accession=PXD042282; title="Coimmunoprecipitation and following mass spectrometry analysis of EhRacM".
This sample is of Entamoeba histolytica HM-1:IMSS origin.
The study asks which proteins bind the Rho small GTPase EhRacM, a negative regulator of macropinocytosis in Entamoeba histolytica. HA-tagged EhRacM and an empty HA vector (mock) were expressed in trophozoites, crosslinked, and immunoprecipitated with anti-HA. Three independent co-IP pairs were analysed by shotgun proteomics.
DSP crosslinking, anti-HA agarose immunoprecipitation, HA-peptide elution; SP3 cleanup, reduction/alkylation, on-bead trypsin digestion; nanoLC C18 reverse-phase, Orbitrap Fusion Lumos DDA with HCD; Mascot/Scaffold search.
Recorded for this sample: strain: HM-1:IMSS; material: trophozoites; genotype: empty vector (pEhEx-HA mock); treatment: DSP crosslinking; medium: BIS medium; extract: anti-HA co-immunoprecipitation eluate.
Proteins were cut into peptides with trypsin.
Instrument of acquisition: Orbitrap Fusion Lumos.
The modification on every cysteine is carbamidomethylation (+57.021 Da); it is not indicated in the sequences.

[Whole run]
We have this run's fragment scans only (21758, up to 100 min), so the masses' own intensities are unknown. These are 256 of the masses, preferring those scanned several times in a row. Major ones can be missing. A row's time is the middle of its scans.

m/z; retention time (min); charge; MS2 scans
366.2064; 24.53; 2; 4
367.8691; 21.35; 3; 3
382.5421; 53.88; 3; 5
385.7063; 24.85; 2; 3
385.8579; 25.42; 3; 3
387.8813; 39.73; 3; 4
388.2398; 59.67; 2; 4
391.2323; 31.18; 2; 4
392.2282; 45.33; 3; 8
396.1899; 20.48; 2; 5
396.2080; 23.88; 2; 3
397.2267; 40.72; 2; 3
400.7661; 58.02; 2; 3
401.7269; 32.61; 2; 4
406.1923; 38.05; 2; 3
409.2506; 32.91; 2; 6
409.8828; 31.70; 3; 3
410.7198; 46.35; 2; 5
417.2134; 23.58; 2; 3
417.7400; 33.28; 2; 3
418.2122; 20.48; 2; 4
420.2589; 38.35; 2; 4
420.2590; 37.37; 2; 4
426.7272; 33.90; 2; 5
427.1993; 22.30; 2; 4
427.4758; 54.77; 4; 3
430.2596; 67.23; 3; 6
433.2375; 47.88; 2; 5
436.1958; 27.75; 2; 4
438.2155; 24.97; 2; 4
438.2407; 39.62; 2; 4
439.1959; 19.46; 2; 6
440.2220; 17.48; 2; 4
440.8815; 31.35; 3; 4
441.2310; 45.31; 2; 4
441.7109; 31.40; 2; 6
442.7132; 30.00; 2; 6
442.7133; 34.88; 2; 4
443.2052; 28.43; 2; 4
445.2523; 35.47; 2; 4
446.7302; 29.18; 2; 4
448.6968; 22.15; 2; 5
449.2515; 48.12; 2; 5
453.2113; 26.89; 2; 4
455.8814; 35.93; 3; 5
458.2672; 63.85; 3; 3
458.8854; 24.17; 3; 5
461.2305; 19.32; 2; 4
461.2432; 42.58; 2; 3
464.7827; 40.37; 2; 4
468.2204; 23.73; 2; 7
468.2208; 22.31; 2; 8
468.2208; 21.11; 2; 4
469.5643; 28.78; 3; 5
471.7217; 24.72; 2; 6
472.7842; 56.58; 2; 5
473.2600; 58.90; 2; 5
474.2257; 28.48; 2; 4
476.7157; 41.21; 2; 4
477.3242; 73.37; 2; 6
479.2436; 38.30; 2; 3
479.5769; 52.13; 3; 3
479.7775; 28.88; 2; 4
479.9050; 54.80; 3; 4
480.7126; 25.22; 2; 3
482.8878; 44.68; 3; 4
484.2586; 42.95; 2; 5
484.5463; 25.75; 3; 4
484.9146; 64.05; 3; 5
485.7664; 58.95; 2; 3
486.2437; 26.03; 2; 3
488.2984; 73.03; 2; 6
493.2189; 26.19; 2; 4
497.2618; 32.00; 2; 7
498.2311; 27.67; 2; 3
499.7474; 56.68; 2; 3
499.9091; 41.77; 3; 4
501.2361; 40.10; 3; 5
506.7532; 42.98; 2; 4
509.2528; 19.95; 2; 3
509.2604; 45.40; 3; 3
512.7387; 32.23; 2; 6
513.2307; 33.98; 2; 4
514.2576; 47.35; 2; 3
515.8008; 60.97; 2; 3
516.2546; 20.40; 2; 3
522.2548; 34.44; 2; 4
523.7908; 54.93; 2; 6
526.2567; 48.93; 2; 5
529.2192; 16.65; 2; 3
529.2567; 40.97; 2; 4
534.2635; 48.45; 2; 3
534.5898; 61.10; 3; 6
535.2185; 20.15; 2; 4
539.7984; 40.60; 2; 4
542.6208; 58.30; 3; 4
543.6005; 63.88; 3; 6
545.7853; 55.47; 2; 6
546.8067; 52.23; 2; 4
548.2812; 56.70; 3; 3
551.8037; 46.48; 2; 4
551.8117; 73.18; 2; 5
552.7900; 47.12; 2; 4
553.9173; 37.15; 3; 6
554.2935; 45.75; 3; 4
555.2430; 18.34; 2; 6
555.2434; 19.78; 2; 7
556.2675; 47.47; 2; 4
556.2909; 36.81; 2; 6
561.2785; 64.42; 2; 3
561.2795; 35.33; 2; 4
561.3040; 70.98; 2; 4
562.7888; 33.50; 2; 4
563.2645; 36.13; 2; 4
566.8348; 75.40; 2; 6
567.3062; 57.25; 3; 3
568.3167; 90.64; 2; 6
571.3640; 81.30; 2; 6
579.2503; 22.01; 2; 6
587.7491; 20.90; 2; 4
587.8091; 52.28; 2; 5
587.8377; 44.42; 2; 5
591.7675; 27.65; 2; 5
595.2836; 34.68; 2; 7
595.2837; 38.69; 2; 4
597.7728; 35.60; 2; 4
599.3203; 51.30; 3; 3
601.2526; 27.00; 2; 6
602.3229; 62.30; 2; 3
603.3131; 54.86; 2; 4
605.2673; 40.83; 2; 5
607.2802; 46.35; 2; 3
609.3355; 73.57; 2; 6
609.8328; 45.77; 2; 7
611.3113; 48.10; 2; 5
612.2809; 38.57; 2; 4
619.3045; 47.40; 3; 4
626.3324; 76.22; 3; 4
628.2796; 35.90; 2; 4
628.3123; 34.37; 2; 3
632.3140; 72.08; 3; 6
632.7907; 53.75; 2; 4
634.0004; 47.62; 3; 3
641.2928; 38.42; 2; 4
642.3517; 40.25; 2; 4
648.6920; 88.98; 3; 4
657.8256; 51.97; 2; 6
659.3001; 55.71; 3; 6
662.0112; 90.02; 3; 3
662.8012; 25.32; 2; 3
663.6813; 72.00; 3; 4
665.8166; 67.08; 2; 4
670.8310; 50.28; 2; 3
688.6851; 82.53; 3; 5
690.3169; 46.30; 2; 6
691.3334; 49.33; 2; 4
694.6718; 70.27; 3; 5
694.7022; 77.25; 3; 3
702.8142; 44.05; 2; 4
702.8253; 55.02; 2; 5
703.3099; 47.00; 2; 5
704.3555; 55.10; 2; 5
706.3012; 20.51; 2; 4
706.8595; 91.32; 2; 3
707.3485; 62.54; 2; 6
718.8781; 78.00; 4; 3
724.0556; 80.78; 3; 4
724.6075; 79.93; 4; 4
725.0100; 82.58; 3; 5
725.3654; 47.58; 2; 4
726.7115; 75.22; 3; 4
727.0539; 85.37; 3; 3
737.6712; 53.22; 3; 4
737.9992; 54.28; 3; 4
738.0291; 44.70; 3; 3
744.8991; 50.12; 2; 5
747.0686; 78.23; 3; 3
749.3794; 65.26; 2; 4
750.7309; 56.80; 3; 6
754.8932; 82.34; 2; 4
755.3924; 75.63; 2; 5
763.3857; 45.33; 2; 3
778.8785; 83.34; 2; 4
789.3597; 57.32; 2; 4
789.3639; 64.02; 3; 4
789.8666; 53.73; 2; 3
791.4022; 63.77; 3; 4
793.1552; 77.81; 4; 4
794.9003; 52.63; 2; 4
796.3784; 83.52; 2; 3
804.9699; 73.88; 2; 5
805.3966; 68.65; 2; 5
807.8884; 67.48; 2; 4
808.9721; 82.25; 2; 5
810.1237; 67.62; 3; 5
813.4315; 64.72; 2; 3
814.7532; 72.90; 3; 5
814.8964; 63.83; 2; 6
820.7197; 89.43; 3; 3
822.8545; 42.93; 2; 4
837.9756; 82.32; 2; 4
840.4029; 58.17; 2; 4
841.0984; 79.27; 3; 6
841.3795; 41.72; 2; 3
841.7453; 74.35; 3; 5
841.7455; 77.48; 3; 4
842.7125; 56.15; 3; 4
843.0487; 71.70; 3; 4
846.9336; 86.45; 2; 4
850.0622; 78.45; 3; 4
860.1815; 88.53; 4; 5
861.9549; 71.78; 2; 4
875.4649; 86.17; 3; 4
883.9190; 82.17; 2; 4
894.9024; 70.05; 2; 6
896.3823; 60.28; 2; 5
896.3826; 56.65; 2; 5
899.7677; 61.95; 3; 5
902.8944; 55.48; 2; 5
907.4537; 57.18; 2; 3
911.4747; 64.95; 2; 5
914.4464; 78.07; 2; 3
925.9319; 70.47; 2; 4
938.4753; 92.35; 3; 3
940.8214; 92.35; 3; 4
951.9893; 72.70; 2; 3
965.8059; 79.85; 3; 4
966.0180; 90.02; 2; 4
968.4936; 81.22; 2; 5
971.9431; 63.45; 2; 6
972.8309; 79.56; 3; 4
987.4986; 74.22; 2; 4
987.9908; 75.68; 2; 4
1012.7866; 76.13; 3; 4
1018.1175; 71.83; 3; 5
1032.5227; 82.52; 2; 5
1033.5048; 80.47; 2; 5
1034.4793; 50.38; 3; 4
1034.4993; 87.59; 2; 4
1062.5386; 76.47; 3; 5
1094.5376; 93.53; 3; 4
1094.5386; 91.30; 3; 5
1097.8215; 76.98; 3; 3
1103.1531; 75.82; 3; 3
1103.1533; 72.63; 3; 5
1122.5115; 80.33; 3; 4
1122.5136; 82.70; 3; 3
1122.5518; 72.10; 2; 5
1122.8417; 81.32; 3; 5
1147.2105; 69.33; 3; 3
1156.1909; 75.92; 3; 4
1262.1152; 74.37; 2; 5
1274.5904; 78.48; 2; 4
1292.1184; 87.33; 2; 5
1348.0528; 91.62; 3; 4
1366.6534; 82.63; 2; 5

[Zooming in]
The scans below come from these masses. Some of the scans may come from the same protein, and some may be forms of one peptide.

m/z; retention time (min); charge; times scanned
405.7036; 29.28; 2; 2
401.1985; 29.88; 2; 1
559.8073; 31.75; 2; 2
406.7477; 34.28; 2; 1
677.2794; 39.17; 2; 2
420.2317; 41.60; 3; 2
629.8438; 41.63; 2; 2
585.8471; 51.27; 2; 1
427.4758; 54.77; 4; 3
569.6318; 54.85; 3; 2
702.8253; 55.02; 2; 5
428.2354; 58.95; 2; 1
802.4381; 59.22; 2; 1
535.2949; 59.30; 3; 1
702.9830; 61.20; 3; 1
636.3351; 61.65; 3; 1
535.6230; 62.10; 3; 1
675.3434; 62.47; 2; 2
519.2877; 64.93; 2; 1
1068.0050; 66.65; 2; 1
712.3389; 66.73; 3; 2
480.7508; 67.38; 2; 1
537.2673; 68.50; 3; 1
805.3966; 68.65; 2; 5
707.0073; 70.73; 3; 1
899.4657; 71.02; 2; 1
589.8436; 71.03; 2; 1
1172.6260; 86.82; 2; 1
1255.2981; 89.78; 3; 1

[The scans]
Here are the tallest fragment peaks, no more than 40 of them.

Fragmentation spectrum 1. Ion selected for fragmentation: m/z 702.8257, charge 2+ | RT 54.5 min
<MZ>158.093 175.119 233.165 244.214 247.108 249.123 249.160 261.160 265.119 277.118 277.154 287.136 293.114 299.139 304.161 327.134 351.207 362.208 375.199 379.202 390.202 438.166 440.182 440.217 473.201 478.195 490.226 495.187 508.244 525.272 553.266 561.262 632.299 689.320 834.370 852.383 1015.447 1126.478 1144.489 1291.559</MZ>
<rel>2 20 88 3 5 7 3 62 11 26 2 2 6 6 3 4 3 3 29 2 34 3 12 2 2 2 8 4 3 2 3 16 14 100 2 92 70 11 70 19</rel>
Peptide: IFEYYGAADAER, high
Fragment assignments:
y(1)	175.119
y(2)	304.161
y(3)	375.199
y(4)	490.226
y(5)	561.262
y(6)	632.299
y(7)	689.320
y(8)	852.383
y(9)	1015.447
y(10)	1144.489
y(11)	1291.559
b(2)	261.160
b(3)	390.202
b(4)	553.266
y(1)-NH3	158.093
y(2)-NH3	287.136
y(4)-NH3	473.201
y(8)-H2O	834.370
y(10)-H2O	1126.478
a(2)	233.165
a(3)	362.208
a(4)	525.272
internal FE-CO	249.123
internal EY-CO	265.119
internal FE	277.118
internal EY	293.114
internal YY-CO	299.139
internal YY	327.134
internal FEY	440.182

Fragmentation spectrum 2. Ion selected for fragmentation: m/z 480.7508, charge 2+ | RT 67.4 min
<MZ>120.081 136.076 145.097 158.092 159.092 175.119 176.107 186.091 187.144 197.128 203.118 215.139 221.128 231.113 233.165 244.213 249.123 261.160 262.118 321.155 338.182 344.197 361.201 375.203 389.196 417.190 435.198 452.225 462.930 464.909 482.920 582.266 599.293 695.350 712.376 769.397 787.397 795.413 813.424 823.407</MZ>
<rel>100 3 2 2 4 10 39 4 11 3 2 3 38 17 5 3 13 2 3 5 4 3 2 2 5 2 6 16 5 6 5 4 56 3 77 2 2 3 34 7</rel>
Peptide: FTLFNYR, high
Fragment assignments:
y(1)	175.119
y(2)	338.182
y(3)	452.225
y(4)	599.293
y(5)	712.376
y(6)	813.424
b(2)	249.123
y(1)-NH3	158.092
y(2)-NH3	321.155
y(3)-NH3	435.198
y(4)-NH3	582.266
y(5)-NH3	695.350
y(6)-H2O	795.413
b(2)-H2O	231.113
b(3)-H2O	344.197
a(2)	221.128
internal TL-CO	187.144
internal TL-H2O	197.128
internal TL	215.139
internal LF-CO	233.165
internal LF	261.160
internal FN	262.118
internal LFN	375.203
imm F	120.081
imm Y	136.076

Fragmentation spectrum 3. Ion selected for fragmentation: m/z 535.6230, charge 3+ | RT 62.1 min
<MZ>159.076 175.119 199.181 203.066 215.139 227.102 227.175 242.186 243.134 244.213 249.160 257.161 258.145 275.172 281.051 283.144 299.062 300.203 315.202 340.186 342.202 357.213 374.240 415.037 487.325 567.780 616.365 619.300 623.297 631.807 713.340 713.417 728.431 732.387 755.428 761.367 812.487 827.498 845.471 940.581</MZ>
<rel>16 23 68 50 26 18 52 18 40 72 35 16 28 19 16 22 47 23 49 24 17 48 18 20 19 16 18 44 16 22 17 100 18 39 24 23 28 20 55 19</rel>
Peptide: SN[Deamidated]ADYLKVPEIVQK, high
Fragment assignments:
y(2)	275.172
y(3)	374.240
y(4)	487.325
y(5)	616.365
y(6)	713.417
y(6) 2+	357.213
y(7)	812.487
y(8)	940.581
b(2)	203.066
y(2)-H2O	257.161
y(2)-NH3	258.145
internal PEI	340.186
internal EIV	342.202

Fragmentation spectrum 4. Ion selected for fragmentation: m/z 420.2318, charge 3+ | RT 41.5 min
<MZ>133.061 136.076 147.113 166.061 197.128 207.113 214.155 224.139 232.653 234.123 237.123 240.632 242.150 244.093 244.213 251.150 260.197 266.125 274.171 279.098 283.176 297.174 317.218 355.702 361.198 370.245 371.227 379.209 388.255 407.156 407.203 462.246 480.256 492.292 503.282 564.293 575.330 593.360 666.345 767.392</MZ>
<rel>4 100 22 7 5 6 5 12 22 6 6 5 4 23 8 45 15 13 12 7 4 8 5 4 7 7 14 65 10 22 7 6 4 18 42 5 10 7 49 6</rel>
Peptide: IHQLTYDQIK, high
Fragment assignments:
y(1)	147.113
y(2)	260.197
y(3)	388.255
y(4)	503.282
y(5)	666.345
y(6)	767.392
b(2)	251.150
b(3)	379.209
b(4)	492.292
b(5) 2+	297.174
y(3)-H2O	370.245
y(3)-NH3	371.227
y(9)-H2O 2+	564.293
b(3)-H2O	361.198
b(5)-H2O	575.330
internal QL-CO	214.155
internal QL	242.150
internal DQ	244.093
internal HQ	266.125
internal YD	279.098
internal YDQ	407.156
internal HQLT	480.256
imm Y	136.076

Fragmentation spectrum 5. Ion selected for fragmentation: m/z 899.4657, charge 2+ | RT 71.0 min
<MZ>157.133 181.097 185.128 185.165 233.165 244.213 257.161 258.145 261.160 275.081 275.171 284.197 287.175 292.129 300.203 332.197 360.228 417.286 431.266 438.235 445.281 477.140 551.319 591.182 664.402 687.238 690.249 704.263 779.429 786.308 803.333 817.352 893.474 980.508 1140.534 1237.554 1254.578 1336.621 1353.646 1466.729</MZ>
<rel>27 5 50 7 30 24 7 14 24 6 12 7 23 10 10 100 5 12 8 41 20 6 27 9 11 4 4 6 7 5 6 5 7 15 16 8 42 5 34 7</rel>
Peptide: ALFIVNCSNDIIYQK, high
Fragment assignments:
y(2)	275.171
y(3)	438.235
y(4)	551.319
y(5)	664.402
y(6)	779.429
y(7)	893.474
y(8)	980.508
y(9)	1140.534
y(10)	1254.578
y(11)	1353.646
y(12)	1466.729
b(2)	185.128
b(3)	332.197
b(4)	445.281
y(2)-H2O	257.161
y(2)-NH3	258.145
y(10)-NH3	1237.554
y(11)-NH3	1336.621
a(2)	157.133
a(4)	417.286
internal LF-CO	233.165
internal LF	261.160
internal NC	275.081
internal YQ	292.129
internal FIV	360.228
internal CSND	477.140

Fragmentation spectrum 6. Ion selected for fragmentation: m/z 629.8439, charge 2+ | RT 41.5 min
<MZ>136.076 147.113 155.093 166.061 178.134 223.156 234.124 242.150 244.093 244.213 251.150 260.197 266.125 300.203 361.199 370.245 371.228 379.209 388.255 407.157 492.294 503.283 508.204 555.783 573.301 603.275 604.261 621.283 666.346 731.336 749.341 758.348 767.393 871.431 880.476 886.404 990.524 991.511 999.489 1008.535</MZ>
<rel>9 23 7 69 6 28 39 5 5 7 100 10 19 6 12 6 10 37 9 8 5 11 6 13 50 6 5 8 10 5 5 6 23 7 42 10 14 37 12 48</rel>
Same neutral mass as scan 4, in a different charge state and at about the same time. The peaks in common include scan 4's b(3), b(4), y(1), y(2), y(3), y(4), y(5) and y(6).
Peptide: IHQLTYDQIK, high
Fragment assignments:
y(1)	147.113
y(2)	260.197
y(3)	388.255
y(4)	503.283
y(5)	666.346
y(6)	767.393
y(7)	880.476
y(8)	1008.535
y(9) 2+	573.301
b(2)	251.150
b(3)	379.209
b(4)	492.294
b(7)	871.431
b(8)	999.489
y(3)-H2O	370.245
y(3)-NH3	371.228
y(8)-H2O	990.524
y(8)-NH3	991.511
b(3)-H2O	361.199
a(2)	223.156
internal QL	242.150
internal DQ	244.093
internal HQ	266.125
internal YDQ	407.157
internal TYDQ	508.204
imm Y	136.076

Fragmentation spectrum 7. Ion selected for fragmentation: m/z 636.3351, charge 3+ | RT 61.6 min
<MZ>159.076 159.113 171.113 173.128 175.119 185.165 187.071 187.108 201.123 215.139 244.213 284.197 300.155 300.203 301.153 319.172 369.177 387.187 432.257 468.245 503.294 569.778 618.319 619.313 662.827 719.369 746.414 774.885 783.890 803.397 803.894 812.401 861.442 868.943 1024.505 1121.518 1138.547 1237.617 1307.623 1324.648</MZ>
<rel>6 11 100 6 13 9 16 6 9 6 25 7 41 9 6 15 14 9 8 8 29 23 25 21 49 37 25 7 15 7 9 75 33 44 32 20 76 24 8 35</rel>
Peptide: AVLGELSVNYDKDALGSR, high
Fragment assignments:
y(1)	175.119
y(3)	319.172
y(4)	432.257
y(5)	503.294
y(6)	618.319
y(7)	746.414
y(8)	861.442
y(9)	1024.505
y(10)	1138.547
y(10) 2+	569.778
y(11)	1237.617
y(11) 2+	619.313
y(12)	1324.648
y(12) 2+	662.827
y(13) 2+	719.369
y(14) 2+	783.890
y(15) 2+	812.401
y(16) 2+	868.943
b(2)	171.113
b(3)	284.197
y(6)-NH3 2+	301.153
y(10)-NH3	1121.518
y(12)-NH3	1307.623
y(14)-H2O 2+	774.885
y(15)-H2O 2+	803.397
y(15)-NH3 2+	803.894
internal GE-CO	159.076
internal SV-CO	159.113
internal LS-CO	173.128
internal GE	187.071
internal SV	187.108
internal LS	201.123
internal LGE	300.155
internal GELS	387.187

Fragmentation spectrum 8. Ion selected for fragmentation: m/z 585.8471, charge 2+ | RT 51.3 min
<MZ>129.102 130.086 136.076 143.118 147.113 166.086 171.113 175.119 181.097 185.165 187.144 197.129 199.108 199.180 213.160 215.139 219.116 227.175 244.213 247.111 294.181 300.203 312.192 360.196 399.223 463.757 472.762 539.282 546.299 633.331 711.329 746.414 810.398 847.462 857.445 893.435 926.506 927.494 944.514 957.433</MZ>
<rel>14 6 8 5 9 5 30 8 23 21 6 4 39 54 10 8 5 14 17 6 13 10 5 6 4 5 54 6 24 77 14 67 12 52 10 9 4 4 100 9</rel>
Peptide: IIPTISGTVNR, high
Fragment assignments:
y(1)	175.119
y(5)	546.299
y(6)	633.331
y(7)	746.414
y(8)	847.462
y(9)	944.514
y(9) 2+	472.762
b(2)	227.175
y(9)-H2O	926.506
y(9)-NH3	927.494
y(9)-H2O 2+	463.757
a(2)	199.180
internal PT-CO	171.113
internal PT-H2O	181.097
internal TI-CO	187.144
internal TI-H2O	197.129
internal PT	199.108
internal TI	215.139
internal IPT-H2O	294.181
internal IPT	312.192
internal PTIS	399.223
Likely also present: IVM[Oxidation]VGDFSTGK (2+), giving y(1) 147.113, b(2) 213.160, b(3) 360.196, y(5) 539.282, y(7) 711.329, y(8) 810.398, y(9) 957.433

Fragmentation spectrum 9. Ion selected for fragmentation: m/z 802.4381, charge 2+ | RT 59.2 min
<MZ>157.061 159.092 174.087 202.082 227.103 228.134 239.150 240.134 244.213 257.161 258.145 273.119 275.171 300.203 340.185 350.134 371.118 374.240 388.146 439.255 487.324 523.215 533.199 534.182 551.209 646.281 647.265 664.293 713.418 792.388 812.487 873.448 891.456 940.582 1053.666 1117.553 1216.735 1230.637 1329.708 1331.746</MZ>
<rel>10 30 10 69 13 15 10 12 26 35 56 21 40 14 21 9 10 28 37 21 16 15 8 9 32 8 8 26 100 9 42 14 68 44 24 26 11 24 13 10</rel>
Relative to scan 3, this peptide measures about 0.99 Da lighter. The peaks in common include that scan's y(2), y(3), y(4), y(6), y(7) and y(8). Moved by the same mass: that scan's b(2) to 202.082.
Peptide: SNADYLKVPEIVQK, high
Fragment assignments:
y(2)	275.171
y(3)	374.240
y(4)	487.324
y(6)	713.418
y(7)	812.487
y(8)	940.582
y(9)	1053.666
y(10)	1216.735
y(11)	1331.746
b(2)	202.082
b(3)	273.119
b(4)	388.146
b(5)	551.209
b(6)	664.293
b(7)	792.388
b(8)	891.456
b(10)	1117.553
b(11)	1230.637
b(12)	1329.708
y(2)-H2O	257.161
y(2)-NH3	258.145
b(4)-NH3	371.118
b(5)-H2O	533.199
b(5)-NH3	534.182
b(6)-H2O	646.281
b(6)-NH3	647.265
b(8)-H2O	873.448
a(2)	174.087
a(5)	523.215
internal PE	227.103
internal VQ	228.134
internal PEI	340.185
internal ADY	350.134
internal VPEI	439.255

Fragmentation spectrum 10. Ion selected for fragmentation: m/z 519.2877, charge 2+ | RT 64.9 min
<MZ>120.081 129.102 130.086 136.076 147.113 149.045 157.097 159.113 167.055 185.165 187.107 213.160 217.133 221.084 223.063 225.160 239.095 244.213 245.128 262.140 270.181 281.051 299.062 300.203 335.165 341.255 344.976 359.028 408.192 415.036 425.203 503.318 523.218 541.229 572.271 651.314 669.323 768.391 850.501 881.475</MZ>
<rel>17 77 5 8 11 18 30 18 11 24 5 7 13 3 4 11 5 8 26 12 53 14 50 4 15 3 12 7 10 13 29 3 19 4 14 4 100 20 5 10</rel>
Peptide: GVLVPFYDK, high
Fragment assignments:
y(1)	147.113
y(2)	262.140
y(3)	425.203
y(4)	572.271
y(5)	669.323
y(5) 2+	335.165
y(6)	768.391
y(7)	881.475
b(2)	157.097
b(3)	270.181
y(1)-NH3	130.086
y(5)-H2O	651.314
a(2)	129.102
internal VL-CO	185.165
internal VL	213.160
internal PF-CO	217.133
internal PF	245.128
internal PFY	408.192
internal PFYD	523.218
imm F	120.081
imm Y	136.076

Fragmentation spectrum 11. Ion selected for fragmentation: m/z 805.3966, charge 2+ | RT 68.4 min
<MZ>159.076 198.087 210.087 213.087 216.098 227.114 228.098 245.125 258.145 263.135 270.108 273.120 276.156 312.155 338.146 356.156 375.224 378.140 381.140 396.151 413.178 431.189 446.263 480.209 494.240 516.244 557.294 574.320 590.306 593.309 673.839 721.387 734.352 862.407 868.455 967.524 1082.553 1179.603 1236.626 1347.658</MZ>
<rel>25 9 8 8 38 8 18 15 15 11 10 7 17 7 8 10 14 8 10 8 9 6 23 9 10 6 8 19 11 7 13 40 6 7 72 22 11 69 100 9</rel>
Peptide: GTSQGPDVFFQAVEK, high
Fragment assignments:
y(2)	276.156
y(3)	375.224
y(4)	446.263
y(5)	574.320
y(6)	721.387
y(7)	868.455
y(8)	967.524
y(9)	1082.553
y(10)	1179.603
y(10) 2+	590.306
y(11)	1236.626
b(2)	159.076
b(5)	431.189
y(2)-H2O	258.145
y(5)-NH3	557.294
y(12)-NH3	1347.658
y(12)-H2O 2+	673.839
b(3)-H2O	228.098
b(4)-H2O	356.156
b(5)-H2O	413.178
internal SQ-H2O	198.087
internal PD	213.087
internal SQ	216.098
internal GPD	270.108
internal SQG	273.120
internal PDV	312.155
internal FFQA	494.240
internal PDVFFQ	734.352

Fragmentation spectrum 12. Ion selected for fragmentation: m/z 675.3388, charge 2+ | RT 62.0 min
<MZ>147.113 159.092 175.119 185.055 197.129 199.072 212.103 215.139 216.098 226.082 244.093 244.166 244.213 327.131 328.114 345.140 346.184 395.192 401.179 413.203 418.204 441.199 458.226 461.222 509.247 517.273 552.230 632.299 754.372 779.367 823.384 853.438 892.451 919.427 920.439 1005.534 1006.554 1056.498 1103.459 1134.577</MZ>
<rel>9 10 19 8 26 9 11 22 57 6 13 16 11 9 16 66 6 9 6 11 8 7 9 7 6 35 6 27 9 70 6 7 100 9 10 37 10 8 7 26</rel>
Peptide: TNEILFDVNER, high
Fragment assignments:
y(1)	175.119
y(3)	418.204
y(4)	517.273
y(5)	632.299
y(6)	779.367
y(7)	892.451
y(8)	1005.534
y(9)	1134.577
b(2)	216.098
b(3)	345.140
b(4)	458.226
y(3)-NH3	401.179
b(2)-NH3	199.072
b(3)-H2O	327.131
b(3)-NH3	328.114
b(4)-NH3	441.199
internal NE-H2O	226.082
internal NE	244.093
Likely also present: EGPKENVVVIDM[Oxidation]WYGNR (3+), giving y(3) 346.184, y(4) 509.247, b(7) 754.372, b(8) 853.438

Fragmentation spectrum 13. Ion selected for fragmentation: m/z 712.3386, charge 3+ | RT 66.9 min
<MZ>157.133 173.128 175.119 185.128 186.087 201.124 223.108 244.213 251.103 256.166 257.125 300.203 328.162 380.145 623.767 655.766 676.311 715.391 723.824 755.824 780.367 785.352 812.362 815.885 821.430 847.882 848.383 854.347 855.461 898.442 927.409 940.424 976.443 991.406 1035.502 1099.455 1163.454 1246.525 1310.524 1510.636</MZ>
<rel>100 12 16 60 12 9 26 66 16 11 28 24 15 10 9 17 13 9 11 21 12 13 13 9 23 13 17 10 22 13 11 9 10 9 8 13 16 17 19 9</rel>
Peptide: ALAGQALSIFGDHSDVM[Oxidation]ACR, high
Fragment assignments:
y(1)	175.119
y(7)	854.347
y(8)	991.406
y(10)	1163.454
y(11)	1310.524
y(11) 2+	655.766
y(13)	1510.636
y(13) 2+	755.824
y(14) 2+	812.362
y(15) 2+	847.882
y(17) 2+	940.424
b(2)	185.128
b(3)	256.166
y(8)-CH4SO	927.409
y(10)-CH4SO	1099.455
y(11)-CH4SO	1246.525
y(11)-CH4SO 2+	623.767
y(13)-CH4SO 2+	723.824
y(14)-CH4SO 2+	780.367
y(15)-CH4SO 2+	815.885
a(2)	157.133
internal LS-CO	173.128
internal GQ	186.087
internal LS	201.124
internal AGQ	257.125
internal AGQA	328.162
y(15) 2+ isotope	848.383

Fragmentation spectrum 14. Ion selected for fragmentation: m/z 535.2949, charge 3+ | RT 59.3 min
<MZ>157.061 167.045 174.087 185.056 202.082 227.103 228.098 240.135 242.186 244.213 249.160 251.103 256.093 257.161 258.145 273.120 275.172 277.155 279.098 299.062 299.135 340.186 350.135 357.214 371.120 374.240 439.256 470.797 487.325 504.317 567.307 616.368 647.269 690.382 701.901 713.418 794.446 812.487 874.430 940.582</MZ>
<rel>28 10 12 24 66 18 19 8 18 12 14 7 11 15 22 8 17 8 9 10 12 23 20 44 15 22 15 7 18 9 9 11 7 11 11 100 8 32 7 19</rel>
The same neutral mass as scan 9, at another charge and at about the same time. The peaks in common include scan 9's b(2), b(3), y(2), y(3), y(4), y(6), y(7) and y(8).
Peptide: SNADYLKVPEIVQK, high
Fragment assignments:
y(2)	275.172
y(3)	374.240
y(4)	487.325
y(5)	616.368
y(6)	713.418
y(6) 2+	357.214
y(7)	812.487
y(8)	940.582
y(8) 2+	470.797
y(12) 2+	701.901
b(2)	202.082
b(3)	273.120
y(2)-H2O	257.161
y(2)-NH3	258.145
b(2)-NH3	185.056
b(3)-NH3	256.093
b(4)-NH3	371.120
b(6)-NH3	647.269
b(8)-NH3	874.430
a(2)	174.087
internal PE	227.103
internal LK	242.186
internal YL-CO	249.160
internal DY-CO	251.103
internal YL	277.155
internal DY	279.098
internal PEI	340.186
internal ADY	350.135
internal VPEI	439.256
internal YLKV	504.317

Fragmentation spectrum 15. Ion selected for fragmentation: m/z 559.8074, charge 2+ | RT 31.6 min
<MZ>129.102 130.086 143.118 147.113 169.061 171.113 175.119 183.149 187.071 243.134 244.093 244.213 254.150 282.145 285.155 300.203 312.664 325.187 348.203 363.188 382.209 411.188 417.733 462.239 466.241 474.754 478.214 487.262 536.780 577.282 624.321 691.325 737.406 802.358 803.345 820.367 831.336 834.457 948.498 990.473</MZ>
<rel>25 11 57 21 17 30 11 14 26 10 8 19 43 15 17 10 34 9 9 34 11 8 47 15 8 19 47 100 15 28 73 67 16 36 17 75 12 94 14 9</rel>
Peptide: GLNPIHPSQR, high
Fragment assignments:
y(1)	175.119
y(4)	487.262
y(5)	624.321
y(5) 2+	312.664
y(6)	737.406
y(7)	834.457
y(7) 2+	417.733
y(8)	948.498
y(8) 2+	474.754
b(2)	171.113
b(3)	285.155
b(4)	382.209
y(8)-NH3 2+	466.241
a(2)	143.118
internal LNP	325.187
internal PIH	348.203
Likely also present: EGIENVDSEK (2+), giving y(1) 147.113, b(2) 187.071, y(3) 363.188, y(4) 478.214, y(5) 577.282, y(6) 691.325, y(7) 820.367, y(9) 990.473

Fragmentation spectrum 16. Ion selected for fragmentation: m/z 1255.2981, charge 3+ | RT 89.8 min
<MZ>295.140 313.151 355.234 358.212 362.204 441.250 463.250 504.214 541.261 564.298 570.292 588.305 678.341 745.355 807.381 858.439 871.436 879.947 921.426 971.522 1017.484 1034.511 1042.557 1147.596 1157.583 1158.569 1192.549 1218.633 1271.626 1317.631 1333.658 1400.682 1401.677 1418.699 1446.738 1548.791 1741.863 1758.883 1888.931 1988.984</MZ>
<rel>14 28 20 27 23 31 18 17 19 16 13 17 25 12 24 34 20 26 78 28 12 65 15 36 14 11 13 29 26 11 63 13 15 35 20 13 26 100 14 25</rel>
Peptide: LIQIM[Oxidation]DQLADGGFPFITEPNTIDALLNENTTSQK, high
Fragment assignments:
y(3)	362.204
y(4)	463.250
y(5)	564.298
y(6)	678.341
y(7)	807.381
y(8)	921.426
y(9)	1034.511
y(10)	1147.596
y(11)	1218.633
y(12)	1333.658
y(13)	1446.738
y(16)	1758.883
y(16) 2+	879.947
y(18)	1988.984
b(3)	355.234
b(7)	858.439
b(8)	971.522
b(9)	1042.557
b(10)	1157.583
b(12)	1271.626
b(13)	1418.699
y(9)-NH3	1017.484
y(16)-NH3	1741.863
y(16)-NH3 2+	871.436
b(13)-H2O	1400.682
b(13)-NH3	1401.677
internal PNT-H2O	295.140
internal PNT	313.151
internal PFI	358.212
internal QIM[Oxidation]D	504.214
internal PNTID	541.261
internal PFITE	588.305

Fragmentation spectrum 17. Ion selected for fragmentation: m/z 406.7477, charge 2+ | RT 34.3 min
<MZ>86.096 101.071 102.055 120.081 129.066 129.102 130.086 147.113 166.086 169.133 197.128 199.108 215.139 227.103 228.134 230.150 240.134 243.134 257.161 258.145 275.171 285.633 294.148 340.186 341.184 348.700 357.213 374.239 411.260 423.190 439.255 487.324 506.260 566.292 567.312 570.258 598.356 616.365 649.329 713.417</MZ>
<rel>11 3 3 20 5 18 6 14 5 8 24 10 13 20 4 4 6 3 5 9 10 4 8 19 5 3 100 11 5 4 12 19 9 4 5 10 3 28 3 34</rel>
Against scan 9, this peptide measures about 791.38 Da lighter. Shared peaks include that scan's y(2), y(3), y(4) and y(6). Moved by the same mass: that scan's b(11) to 439.255 (b(4) here).
Peptide: VPEIVQK, high
Fragment assignments:
y(1)	147.113
y(2)	275.171
y(3)	374.239
y(4)	487.324
y(5)	616.365
y(6)	713.417
y(6) 2+	357.213
b(2)	197.128
b(4)	439.255
y(1)-H2O	129.102
y(1)-NH3	130.086
y(2)-H2O	257.161
y(2)-NH3	258.145
y(5)-H2O	598.356
y(6)-NH3 2+	348.700
a(2)	169.133
a(4)	411.260
internal PE-CO	199.108
internal EI-CO	215.139
internal PE	227.103
internal VQ	228.134
internal EI	243.134
internal PEI	340.186
internal PEIVQ	567.312
imm L/I	86.096
imm Q	101.071
imm E	102.055

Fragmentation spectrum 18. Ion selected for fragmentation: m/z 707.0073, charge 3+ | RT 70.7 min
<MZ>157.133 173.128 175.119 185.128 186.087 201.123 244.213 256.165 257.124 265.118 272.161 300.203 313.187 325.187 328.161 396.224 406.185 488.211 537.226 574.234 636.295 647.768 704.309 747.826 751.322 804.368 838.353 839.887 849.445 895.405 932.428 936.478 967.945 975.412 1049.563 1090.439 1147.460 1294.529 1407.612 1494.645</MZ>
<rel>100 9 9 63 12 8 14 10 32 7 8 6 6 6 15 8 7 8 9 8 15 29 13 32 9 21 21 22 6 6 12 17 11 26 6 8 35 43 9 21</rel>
Compared with scan 13, the neutral mass is about 15.99 Da lighter. Shared peaks include scan 13's b(2), b(3) and y(1). Shifted by that mass, divided by the ion's charge: that scan's y(7) to 838.353, y(8) to 975.412, y(10) to 1147.460, y(11) to 1294.529, y(11) 2+ to 647.768.
Peptide: ALAGQALSIFGDHSDVMACR, high
Fragment assignments:
y(1)	175.119
y(3)	406.185
y(4)	537.226
y(5)	636.295
y(6)	751.322
y(7)	838.353
y(8)	975.412
y(8) 2+	488.211
y(9)	1090.439
y(10)	1147.460
y(10) 2+	574.234
y(11)	1294.529
y(11) 2+	647.768
y(12)	1407.612
y(12) 2+	704.309
y(13)	1494.645
y(13) 2+	747.826
y(14) 2+	804.368
y(15) 2+	839.887
y(17) 2+	932.428
y(18) 2+	967.945
b(2)	185.128
b(3)	256.165
b(4)	313.187
y(16)-NH3 2+	895.405
a(2)	157.133
internal LS-CO	173.128
internal GQ	186.087
internal LS	201.123
internal AGQ	257.124
internal ALS	272.161
internal AGQA	328.161

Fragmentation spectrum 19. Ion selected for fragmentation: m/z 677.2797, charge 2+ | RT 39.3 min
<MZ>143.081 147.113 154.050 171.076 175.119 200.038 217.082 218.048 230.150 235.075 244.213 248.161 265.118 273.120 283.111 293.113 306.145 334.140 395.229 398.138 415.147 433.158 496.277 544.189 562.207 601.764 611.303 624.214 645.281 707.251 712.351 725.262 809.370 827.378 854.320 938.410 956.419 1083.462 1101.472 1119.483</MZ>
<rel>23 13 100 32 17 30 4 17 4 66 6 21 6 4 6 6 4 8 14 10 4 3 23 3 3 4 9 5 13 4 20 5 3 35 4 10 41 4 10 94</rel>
Peptide: SM[Oxidation]YEDTDTFTK, high
Fragment assignments:
y(1)	147.113
y(2)	248.161
y(3)	395.229
y(4)	496.277
y(5)	611.303
y(6)	712.351
y(7)	827.378
y(8)	956.419
y(9)	1119.483
b(2)	235.075
b(3)	398.138
y(2)-H2O	230.150
y(7)-H2O	809.370
y(8)-H2O	938.410
y(9)-H2O	1101.472
b(2)-CH4SO	171.076
b(3)-CH4SO	334.140
parent-CH4SO 2+	645.281
internal DT	217.082
internal YE-CO	265.118
internal YE	293.113
internal DTDT	433.158

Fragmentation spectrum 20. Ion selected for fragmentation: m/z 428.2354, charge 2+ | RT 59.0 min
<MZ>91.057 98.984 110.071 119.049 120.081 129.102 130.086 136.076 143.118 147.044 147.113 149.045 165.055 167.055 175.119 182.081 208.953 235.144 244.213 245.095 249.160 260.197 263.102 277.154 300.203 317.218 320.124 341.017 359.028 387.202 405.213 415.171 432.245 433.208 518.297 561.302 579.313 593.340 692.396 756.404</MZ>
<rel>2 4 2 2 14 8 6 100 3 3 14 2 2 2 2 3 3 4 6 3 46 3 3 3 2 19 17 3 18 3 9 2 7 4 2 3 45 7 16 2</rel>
Peptide: YIFDGIK, high
Fragment assignments:
y(1)	147.113
y(2)	260.197
y(3)	317.218
y(4)	432.245
y(5)	579.313
y(6)	692.396
b(2)	277.154
y(1)-H2O	129.102
y(1)-NH3	130.086
y(5)-H2O	561.302
a(2)	249.160
internal FD	263.102
internal FDG	320.124
internal IFDG	433.208
imm F	120.081
imm Y	136.076

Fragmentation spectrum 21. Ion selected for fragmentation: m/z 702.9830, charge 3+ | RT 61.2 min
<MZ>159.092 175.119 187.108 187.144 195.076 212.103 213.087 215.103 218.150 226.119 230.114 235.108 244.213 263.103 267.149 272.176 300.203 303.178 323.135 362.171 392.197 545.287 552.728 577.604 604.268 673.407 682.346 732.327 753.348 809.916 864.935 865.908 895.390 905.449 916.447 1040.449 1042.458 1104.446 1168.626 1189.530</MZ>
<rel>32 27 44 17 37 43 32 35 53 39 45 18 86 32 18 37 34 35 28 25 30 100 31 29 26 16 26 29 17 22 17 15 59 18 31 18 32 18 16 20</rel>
Peptide: FDNPQIM[Oxidation]DDVSFHPCIR, fairly high
Fragment assignments:
y(1)	175.119
y(4)	545.287
y(5)	682.346
y(7)	916.447
y(12) 2+	753.348
y(14) 2+	865.908
y(14) 3+	577.604
b(2)	263.103
a(2)	235.108
Likely also present: DVFFYQADDQR (2+), giving b(2) 215.103, y(2) 303.178, b(3) 362.171, y(5) 604.268, y(6) 732.327, y(7) 895.390, y(8) 1042.458, y(9) 1189.530

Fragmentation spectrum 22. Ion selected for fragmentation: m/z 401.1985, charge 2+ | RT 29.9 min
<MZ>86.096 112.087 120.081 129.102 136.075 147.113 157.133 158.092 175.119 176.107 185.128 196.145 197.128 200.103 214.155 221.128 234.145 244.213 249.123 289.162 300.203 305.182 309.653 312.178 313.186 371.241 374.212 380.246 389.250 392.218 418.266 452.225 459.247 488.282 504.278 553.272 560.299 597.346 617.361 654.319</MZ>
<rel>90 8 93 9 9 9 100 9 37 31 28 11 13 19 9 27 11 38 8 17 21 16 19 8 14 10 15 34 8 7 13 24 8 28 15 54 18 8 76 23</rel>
Peptide: FTTYGGR, high
Fragment assignments:
y(1)	175.119
y(3)	289.162
y(4)	452.225
y(5)	553.272
y(6)	654.319
b(2)	249.123
y(1)-NH3	158.092
a(2)	221.128
imm R-NH3	112.087
imm F	120.081
imm Y	136.075

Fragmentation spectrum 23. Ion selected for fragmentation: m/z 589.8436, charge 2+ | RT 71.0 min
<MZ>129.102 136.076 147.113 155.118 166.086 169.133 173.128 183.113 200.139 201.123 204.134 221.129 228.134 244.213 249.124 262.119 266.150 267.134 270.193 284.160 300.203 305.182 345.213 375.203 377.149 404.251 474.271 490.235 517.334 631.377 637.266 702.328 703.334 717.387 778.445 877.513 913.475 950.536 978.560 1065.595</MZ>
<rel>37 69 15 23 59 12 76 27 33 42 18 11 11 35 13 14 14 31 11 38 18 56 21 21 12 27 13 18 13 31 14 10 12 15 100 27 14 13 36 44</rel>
Peptide: ISTVFNLVTGK, high
Fragment assignments:
y(1)	147.113
y(2)	204.134
y(3)	305.182
y(4)	404.251
y(5)	517.334
y(6)	631.377
y(7)	778.445
y(8)	877.513
y(9)	978.560
y(10)	1065.595
b(2)	201.123
y(1)-H2O	129.102
b(2)-H2O	183.113
b(3)-H2O	284.160
a(2)	173.128
internal NL-CO	200.139
internal NL	228.134
internal FN	262.119
internal FNL	375.203
internal VFNL	474.271

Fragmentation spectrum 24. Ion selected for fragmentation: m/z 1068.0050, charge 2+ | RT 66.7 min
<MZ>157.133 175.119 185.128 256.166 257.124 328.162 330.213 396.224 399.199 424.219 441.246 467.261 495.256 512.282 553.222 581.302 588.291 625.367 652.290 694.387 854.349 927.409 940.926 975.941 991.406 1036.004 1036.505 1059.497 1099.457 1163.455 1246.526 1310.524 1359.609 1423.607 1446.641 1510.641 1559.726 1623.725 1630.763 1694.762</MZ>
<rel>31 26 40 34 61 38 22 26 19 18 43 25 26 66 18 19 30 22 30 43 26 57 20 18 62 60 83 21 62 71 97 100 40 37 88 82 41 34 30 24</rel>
The same neutral mass as scan 13, at another charge and at about the same time. Shared peaks include scan 13's b(2), b(3), y(1), y(7), y(8), y(10), y(11) and y(13).
Peptide: ALAGQALSIFGDHSDVM[Oxidation]ACR, high
Fragment assignments:
y(1)	175.119
y(4)	553.222
y(5)	652.290
y(7)	854.349
y(8)	991.406
y(10)	1163.455
y(11)	1310.524
y(12)	1423.607
y(13)	1510.641
y(14)	1623.725
y(15)	1694.762
y(18) 2+	975.941
b(2)	185.128
b(3)	256.166
b(5)	441.246
b(6)	512.282
b(7)	625.367
y(5)-CH4SO	588.291
y(8)-CH4SO	927.409
y(10)-CH4SO	1099.457
y(11)-CH4SO	1246.526
y(12)-CH4SO	1359.609
y(13)-CH4SO	1446.641
y(14)-CH4SO	1559.726
y(15)-CH4SO	1630.763
b(5)-NH3	424.219
b(6)-NH3	495.256
b(8)-H2O	694.387
a(2)	157.133
parent-CH4SO 2+	1036.004
parent-NH3 2+	1059.497
internal AGQ	257.124
internal AGQA	328.162
parent-CH4SO 2+ isotope	1036.505

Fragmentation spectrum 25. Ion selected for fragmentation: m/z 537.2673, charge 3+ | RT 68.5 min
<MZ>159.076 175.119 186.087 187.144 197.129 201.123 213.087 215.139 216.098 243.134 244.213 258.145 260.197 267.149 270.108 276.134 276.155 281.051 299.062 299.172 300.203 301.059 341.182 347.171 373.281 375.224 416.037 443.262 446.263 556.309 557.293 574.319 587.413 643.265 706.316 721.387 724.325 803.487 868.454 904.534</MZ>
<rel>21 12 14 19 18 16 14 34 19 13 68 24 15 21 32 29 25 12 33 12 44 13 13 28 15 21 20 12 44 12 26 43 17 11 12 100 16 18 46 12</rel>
The same neutral mass as scan 11, in a different charge state and at about the same time. The peaks in common include that scan's b(2), y(2), y(3), y(4), y(5), y(6) and y(7).
Peptide: GTSQGPDVFFQAVEK, high
Fragment assignments:
y(2)	276.155
y(3)	375.224
y(4)	446.263
y(5)	574.319
y(6)	721.387
y(7)	868.454
b(2)	159.076
b(7)	643.265
y(2)-H2O	258.145
y(5)-H2O	556.309
y(5)-NH3	557.293
b(8)-H2O	724.325
internal GPD	270.108
internal QAV	299.172
internal FQA	347.171

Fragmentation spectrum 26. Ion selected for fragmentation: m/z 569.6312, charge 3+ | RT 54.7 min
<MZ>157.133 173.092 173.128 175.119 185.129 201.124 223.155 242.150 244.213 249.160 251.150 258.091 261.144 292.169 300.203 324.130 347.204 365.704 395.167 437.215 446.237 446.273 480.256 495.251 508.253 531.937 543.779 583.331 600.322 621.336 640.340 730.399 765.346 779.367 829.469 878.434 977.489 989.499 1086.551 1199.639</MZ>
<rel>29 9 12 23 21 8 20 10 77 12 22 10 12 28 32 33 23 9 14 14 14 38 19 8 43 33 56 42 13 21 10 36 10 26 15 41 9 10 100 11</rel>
Peptide: IAGEHLPCVFHVTAR, high
Fragment assignments:
y(1)	175.119
y(3)	347.204
y(4)	446.273
y(5)	583.331
y(5) 2+	292.169
y(6)	730.399
y(6) 2+	365.704
y(7)	829.469
y(8)	989.499
y(8) 2+	495.251
y(9)	1086.551
y(9) 2+	543.779
y(10)	1199.639
y(10) 2+	600.322
y(14) 3+	531.937
b(2)	185.129
b(3)	242.150
b(5)	508.253
b(6)	621.336
b(9)	977.489
a(2)	157.133
a(5)	480.256
internal TA	173.092
internal VT-CO	173.128
internal VT	201.124
internal HL-CO	223.155
internal HL	251.150
internal PC	258.091
internal GEH	324.130
internal AGEH	395.167
internal GEHL	437.215

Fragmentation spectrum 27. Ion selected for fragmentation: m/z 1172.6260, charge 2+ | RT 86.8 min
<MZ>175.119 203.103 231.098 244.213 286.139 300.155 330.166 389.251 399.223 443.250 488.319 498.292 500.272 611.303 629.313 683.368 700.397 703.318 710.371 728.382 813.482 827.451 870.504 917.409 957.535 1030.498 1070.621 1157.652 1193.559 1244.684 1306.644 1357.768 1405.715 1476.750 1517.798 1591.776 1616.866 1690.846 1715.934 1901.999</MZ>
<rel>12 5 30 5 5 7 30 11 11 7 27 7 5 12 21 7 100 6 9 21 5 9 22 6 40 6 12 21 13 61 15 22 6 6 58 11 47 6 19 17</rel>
Peptide: TEVLGEVVCISSLSGIPDVTLR, high
Fragment assignments:
y(1)	175.119
y(3)	389.251
y(4)	488.319
y(6)	700.397
y(7)	813.482
y(8)	870.504
y(9)	957.535
y(10)	1070.621
y(11)	1157.652
y(12)	1244.684
y(13)	1357.768
y(14)	1517.798
y(15)	1616.866
y(16)	1715.934
y(18)	1901.999
b(2)	231.098
b(3)	330.166
b(4)	443.250
b(5)	500.272
b(6)	629.313
b(7)	728.382
b(8)	827.451
y(6)-NH3	683.368
b(6)-H2O	611.303
b(7)-H2O	710.371
a(2)	203.103
internal GEV	286.139
internal LGE	300.155
internal EVLG	399.223

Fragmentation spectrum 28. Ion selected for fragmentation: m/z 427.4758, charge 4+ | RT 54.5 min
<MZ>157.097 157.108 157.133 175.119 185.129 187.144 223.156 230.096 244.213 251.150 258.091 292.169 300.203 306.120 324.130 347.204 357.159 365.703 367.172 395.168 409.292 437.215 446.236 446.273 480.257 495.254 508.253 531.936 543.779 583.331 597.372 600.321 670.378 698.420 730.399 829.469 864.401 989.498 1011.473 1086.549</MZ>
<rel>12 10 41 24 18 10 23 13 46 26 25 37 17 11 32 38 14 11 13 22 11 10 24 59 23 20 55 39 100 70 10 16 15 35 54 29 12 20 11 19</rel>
The same neutral mass as scan 26, at another charge and at about the same time. Shared peaks include scan 26's y(6) 2+, y(7), y(8), y(8) 2+, y(9), y(9) 2+, y(10) 2+ and y(14) 3+.
Peptide: IAGEHLPCVFHVTAR, high
Fragment assignments:
y(1)	175.119
y(3)	347.204
y(4)	446.273
y(5)	583.331
y(5) 2+	292.169
y(6)	730.399
y(6) 2+	365.703
y(7)	829.469
y(8)	989.498
y(8) 2+	495.254
y(9)	1086.549
y(9) 2+	543.779
y(10) 2+	600.321
y(11) 3+	446.236
y(14) 3+	531.936
b(2)	185.129
b(5)	508.253
y(1)-H2O	157.108
a(2)	157.133
a(5)	480.257
internal HL-CO	223.156
internal PC-CO	230.096
internal HL	251.150
internal PC	258.091
internal GEH-H2O	306.120
internal GEH	324.130
internal PCV	357.159
internal AGEH	395.168
internal GEHL	437.215

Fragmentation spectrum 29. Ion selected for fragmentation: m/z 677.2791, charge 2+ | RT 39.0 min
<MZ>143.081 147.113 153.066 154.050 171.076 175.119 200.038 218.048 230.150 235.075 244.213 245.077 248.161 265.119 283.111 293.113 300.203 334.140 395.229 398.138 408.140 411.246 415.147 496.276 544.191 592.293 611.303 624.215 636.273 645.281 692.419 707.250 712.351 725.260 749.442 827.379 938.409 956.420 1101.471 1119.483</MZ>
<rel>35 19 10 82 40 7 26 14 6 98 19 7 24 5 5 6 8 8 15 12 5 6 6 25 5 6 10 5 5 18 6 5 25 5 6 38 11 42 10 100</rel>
The same precursor as scan 19 and at about the same time. Recurring here: that scan's y(2), y(3), y(4), y(5), y(6), y(7), y(8) and y(9).
Peptide: SM[Oxidation]YEDTDTFTK, high
Fragment assignments:
y(1)	147.113
y(2)	248.161
y(3)	395.229
y(4)	496.276
y(5)	611.303
y(6)	712.351
y(7)	827.379
y(8)	956.420
y(9)	1119.483
b(2)	235.075
b(3)	398.138
y(2)-H2O	230.150
y(8)-H2O	938.409
y(9)-H2O	1101.471
b(2)-CH4SO	171.076
b(3)-CH4SO	334.140
parent-CH4SO 2+	645.281
internal ED	245.077
internal YE-CO	265.119
internal YE	293.113
internal YED	408.140

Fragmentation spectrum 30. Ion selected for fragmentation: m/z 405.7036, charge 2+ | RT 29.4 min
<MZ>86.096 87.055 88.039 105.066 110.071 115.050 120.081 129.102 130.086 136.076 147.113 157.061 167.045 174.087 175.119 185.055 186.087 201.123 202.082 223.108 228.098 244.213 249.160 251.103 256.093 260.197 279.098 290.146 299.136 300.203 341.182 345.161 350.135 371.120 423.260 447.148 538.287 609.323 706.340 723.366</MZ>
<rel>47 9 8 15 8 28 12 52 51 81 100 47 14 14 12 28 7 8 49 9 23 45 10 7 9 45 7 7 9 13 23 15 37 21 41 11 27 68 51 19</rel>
Relative to scan 9, this peptide measures about 793.47 Da lighter. Recurring here: that scan's b(2). Shifted by that mass: that scan's y(8) to 147.113 (y(1) here), y(9) to 260.197 (y(2) here), y(10) to 423.260 (y(3) here), y(11) to 538.287 (y(4) here).
Peptide: SNADYLK, high
Fragment assignments:
y(1)	147.113
y(2)	260.197
y(3)	423.260
y(4)	538.287
y(5)	609.323
y(6)	723.366
b(2)	202.082
y(1)-H2O	129.102
y(1)-NH3	130.086
y(6)-NH3	706.340
b(2)-NH3	185.055
b(3)-NH3	256.093
b(4)-NH3	371.120
a(2)	174.087
internal NA	186.087
internal DY-CO	251.103
internal DY	279.098
internal ADY	350.135
imm L/I	86.096
imm N	87.055
imm D	88.039
imm Y	136.076

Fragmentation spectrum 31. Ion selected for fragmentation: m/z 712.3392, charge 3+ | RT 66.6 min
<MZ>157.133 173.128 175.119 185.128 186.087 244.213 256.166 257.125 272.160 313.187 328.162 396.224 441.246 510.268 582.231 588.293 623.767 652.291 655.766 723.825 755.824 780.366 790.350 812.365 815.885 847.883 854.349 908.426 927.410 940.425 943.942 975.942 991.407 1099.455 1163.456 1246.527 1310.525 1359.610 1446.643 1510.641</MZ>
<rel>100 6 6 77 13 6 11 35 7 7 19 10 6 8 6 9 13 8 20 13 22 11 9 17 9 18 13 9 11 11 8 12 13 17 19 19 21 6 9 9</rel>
The same neutral mass as scan 24, in a different charge state and at about the same time. Shared peaks include scan 24's y(1), y(5), y(7), y(8), y(10), y(11), y(13) and y(18) 2+.
Peptide: ALAGQALSIFGDHSDVM[Oxidation]ACR, high
Fragment assignments:
y(1)	175.119
y(5)	652.291
y(7)	854.349
y(8)	991.407
y(10)	1163.456
y(10) 2+	582.231
y(11)	1310.525
y(11) 2+	655.766
y(13)	1510.641
y(13) 2+	755.824
y(14) 2+	812.365
y(15) 2+	847.883
y(17) 2+	940.425
y(18) 2+	975.942
b(2)	185.128
b(3)	256.166
b(4)	313.187
b(5)	441.246
y(5)-CH4SO	588.293
y(7)-CH4SO	790.350
y(8)-CH4SO	927.410
y(10)-CH4SO	1099.455
y(11)-CH4SO	1246.527
y(11)-CH4SO 2+	623.767
y(12)-CH4SO	1359.610
y(13)-CH4SO	1446.643
y(13)-CH4SO 2+	723.825
y(14)-CH4SO 2+	780.366
y(15)-CH4SO 2+	815.885
y(17)-CH4SO 2+	908.426
y(18)-CH4SO 2+	943.942
a(2)	157.133
internal GQ	186.087
internal AGQ	257.125
internal ALS	272.160
internal AGQA	328.162

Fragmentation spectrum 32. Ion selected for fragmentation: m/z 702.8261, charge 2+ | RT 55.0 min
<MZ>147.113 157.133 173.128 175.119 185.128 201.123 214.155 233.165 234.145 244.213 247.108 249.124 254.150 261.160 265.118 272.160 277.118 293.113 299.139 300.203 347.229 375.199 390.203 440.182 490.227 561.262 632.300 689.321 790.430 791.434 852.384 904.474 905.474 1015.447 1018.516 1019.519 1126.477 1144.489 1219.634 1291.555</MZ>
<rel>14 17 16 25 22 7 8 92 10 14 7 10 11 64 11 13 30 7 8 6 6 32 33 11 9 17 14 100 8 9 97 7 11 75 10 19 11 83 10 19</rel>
Same precursor as scan 1. Recurring here: that scan's y(4), y(5), y(6), y(7), y(8), y(9), y(10) and y(11).
Peptide: IFEYYGAADAER, high
Fragment assignments:
y(1)	175.119
y(3)	375.199
y(4)	490.227
y(5)	561.262
y(6)	632.300
y(7)	689.321
y(8)	852.384
y(9)	1015.447
y(10)	1144.489
y(11)	1291.555
b(2)	261.160
b(3)	390.203
y(10)-H2O	1126.477
a(2)	233.165
internal FE-CO	249.124
internal EY-CO	265.118
internal FE	277.118
internal EY	293.113
internal FEY	440.182
Likely also present: LASLNNSGALDLSK (2+), giving y(1) 147.113, b(2) 185.128, y(2) 234.145, b(3) 272.160, y(3) 347.229, y(8) 790.430, y(9) 904.474, y(10) 1018.516

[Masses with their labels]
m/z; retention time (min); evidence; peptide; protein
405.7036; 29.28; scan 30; SNADYLK; pyruvate dehydrogenase (NADP(+)) (C4LTX6)
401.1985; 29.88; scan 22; FTTYGGR; Clathrin-adaptor medium chain, putative (A0A8U0WPK8)
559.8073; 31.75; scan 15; GLNPIHPSQR; pyruvate dehydrogenase (NADP(+)) (C4LTX6)
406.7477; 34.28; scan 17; VPEIVQK; pyruvate dehydrogenase (NADP(+)) (C4LTX6)
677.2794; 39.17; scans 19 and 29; SM[Oxidation]YEDTDTFTK; Clathrin-adaptor medium chain, putative (A0A8U0WPK8)
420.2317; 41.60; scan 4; IHQLTYDQIK; pyruvate dehydrogenase (NADP(+)) (C4LTX6)
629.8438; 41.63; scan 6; IHQLTYDQIK; pyruvate dehydrogenase (NADP(+)) (C4LTX6)
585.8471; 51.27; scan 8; IIPTISGTVNR; Clathrin-adaptor medium chain, putative (A0A8U0WPK8)
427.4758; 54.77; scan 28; IAGEHLPCVFHVTAR; pyruvate dehydrogenase (NADP(+)) (C4LTX6)
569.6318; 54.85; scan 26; IAGEHLPCVFHVTAR; pyruvate dehydrogenase (NADP(+)) (C4LTX6)
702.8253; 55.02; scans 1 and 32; IFEYYGAADAER; pyruvate dehydrogenase (NADP(+)) (C4LTX6)
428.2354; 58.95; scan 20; YIFDGIK; Clathrin-adaptor medium chain, putative (A0A8U0WPK8)
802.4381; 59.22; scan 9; SNADYLKVPEIVQK; pyruvate dehydrogenase (NADP(+)) (C4LTX6)
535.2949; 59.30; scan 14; SNADYLKVPEIVQK; pyruvate dehydrogenase (NADP(+)) (C4LTX6)
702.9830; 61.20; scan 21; FDNPQIM[Oxidation]DDVSFHPCIR; Clathrin-adaptor medium chain, putative (A0A8U0WPK8)
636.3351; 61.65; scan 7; AVLGELSVNYDKDALGSR; Clathrin-adaptor medium chain, putative (A0A8U0WPK8)
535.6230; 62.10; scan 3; SN[Deamidated]ADYLKVPEIVQK; pyruvate dehydrogenase (NADP(+)) (C4LTX6)
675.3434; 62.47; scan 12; TNEILFDVNER; Clathrin-adaptor medium chain, putative (A0A8U0WPK8)
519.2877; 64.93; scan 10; GVLVPFYDK; Clathrin-adaptor medium chain, putative (A0A8U0WPK8)
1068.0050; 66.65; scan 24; ALAGQALSIFGDHSDVM[Oxidation]ACR; pyruvate dehydrogenase (NADP(+)) (C4LTX6)
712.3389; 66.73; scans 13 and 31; ALAGQALSIFGDHSDVM[Oxidation]ACR; pyruvate dehydrogenase (NADP(+)) (C4LTX6)
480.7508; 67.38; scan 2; FTLFNYR; Clathrin-adaptor medium chain, putative (A0A8U0WPK8)
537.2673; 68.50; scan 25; GTSQGPDVFFQAVEK; pyruvate dehydrogenase (NADP(+)) (C4LTX6)
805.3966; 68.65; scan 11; GTSQGPDVFFQAVEK; pyruvate dehydrogenase (NADP(+)) (C4LTX6)
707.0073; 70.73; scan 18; ALAGQALSIFGDHSDVMACR; pyruvate dehydrogenase (NADP(+)) (C4LTX6)
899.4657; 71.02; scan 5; ALFIVNCSNDIIYQK; Clathrin-adaptor medium chain, putative (A0A8U0WPK8)
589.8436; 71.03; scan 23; ISTVFNLVTGK; Clathrin-adaptor medium chain, putative (A0A8U0WPK8)
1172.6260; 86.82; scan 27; TEVLGEVVCISSLSGIPDVTLR; Clathrin-adaptor medium chain, putative (A0A8U0WPK8)
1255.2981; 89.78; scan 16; LIQIM[Oxidation]DQLADGGFPFITEPNTIDALLNENTTSQK; Clathrin-adaptor medium chain, putative (A0A8U0WPK8)

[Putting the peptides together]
- Scans 1, 3, 4, 6, 9, 11, 13, 14, 15, 17, 18, 24, 25, 26, 28, 30, 31 and 32: 9 peptides of pyruvate dehydrogenase (NADP(+)) (EHI_051060, C4LTX6). These scans cover residues 96-130, 179-188, 203-241 and 256-267 of its 1162 residues.
- Scans 2, 5, 7, 8, 10, 12, 16, 19, 20, 21, 22, 23, 27 and 29: 13 peptides of Clathrin-adaptor medium chain, putative (EHI_099240, A0A8U0WPK8). These scans cover residues 4-18, 27-35, 115-148, 152-169, 182-203, 207-245, 264-270, 340-346, 360-381 and 415-421 of its 426 residues.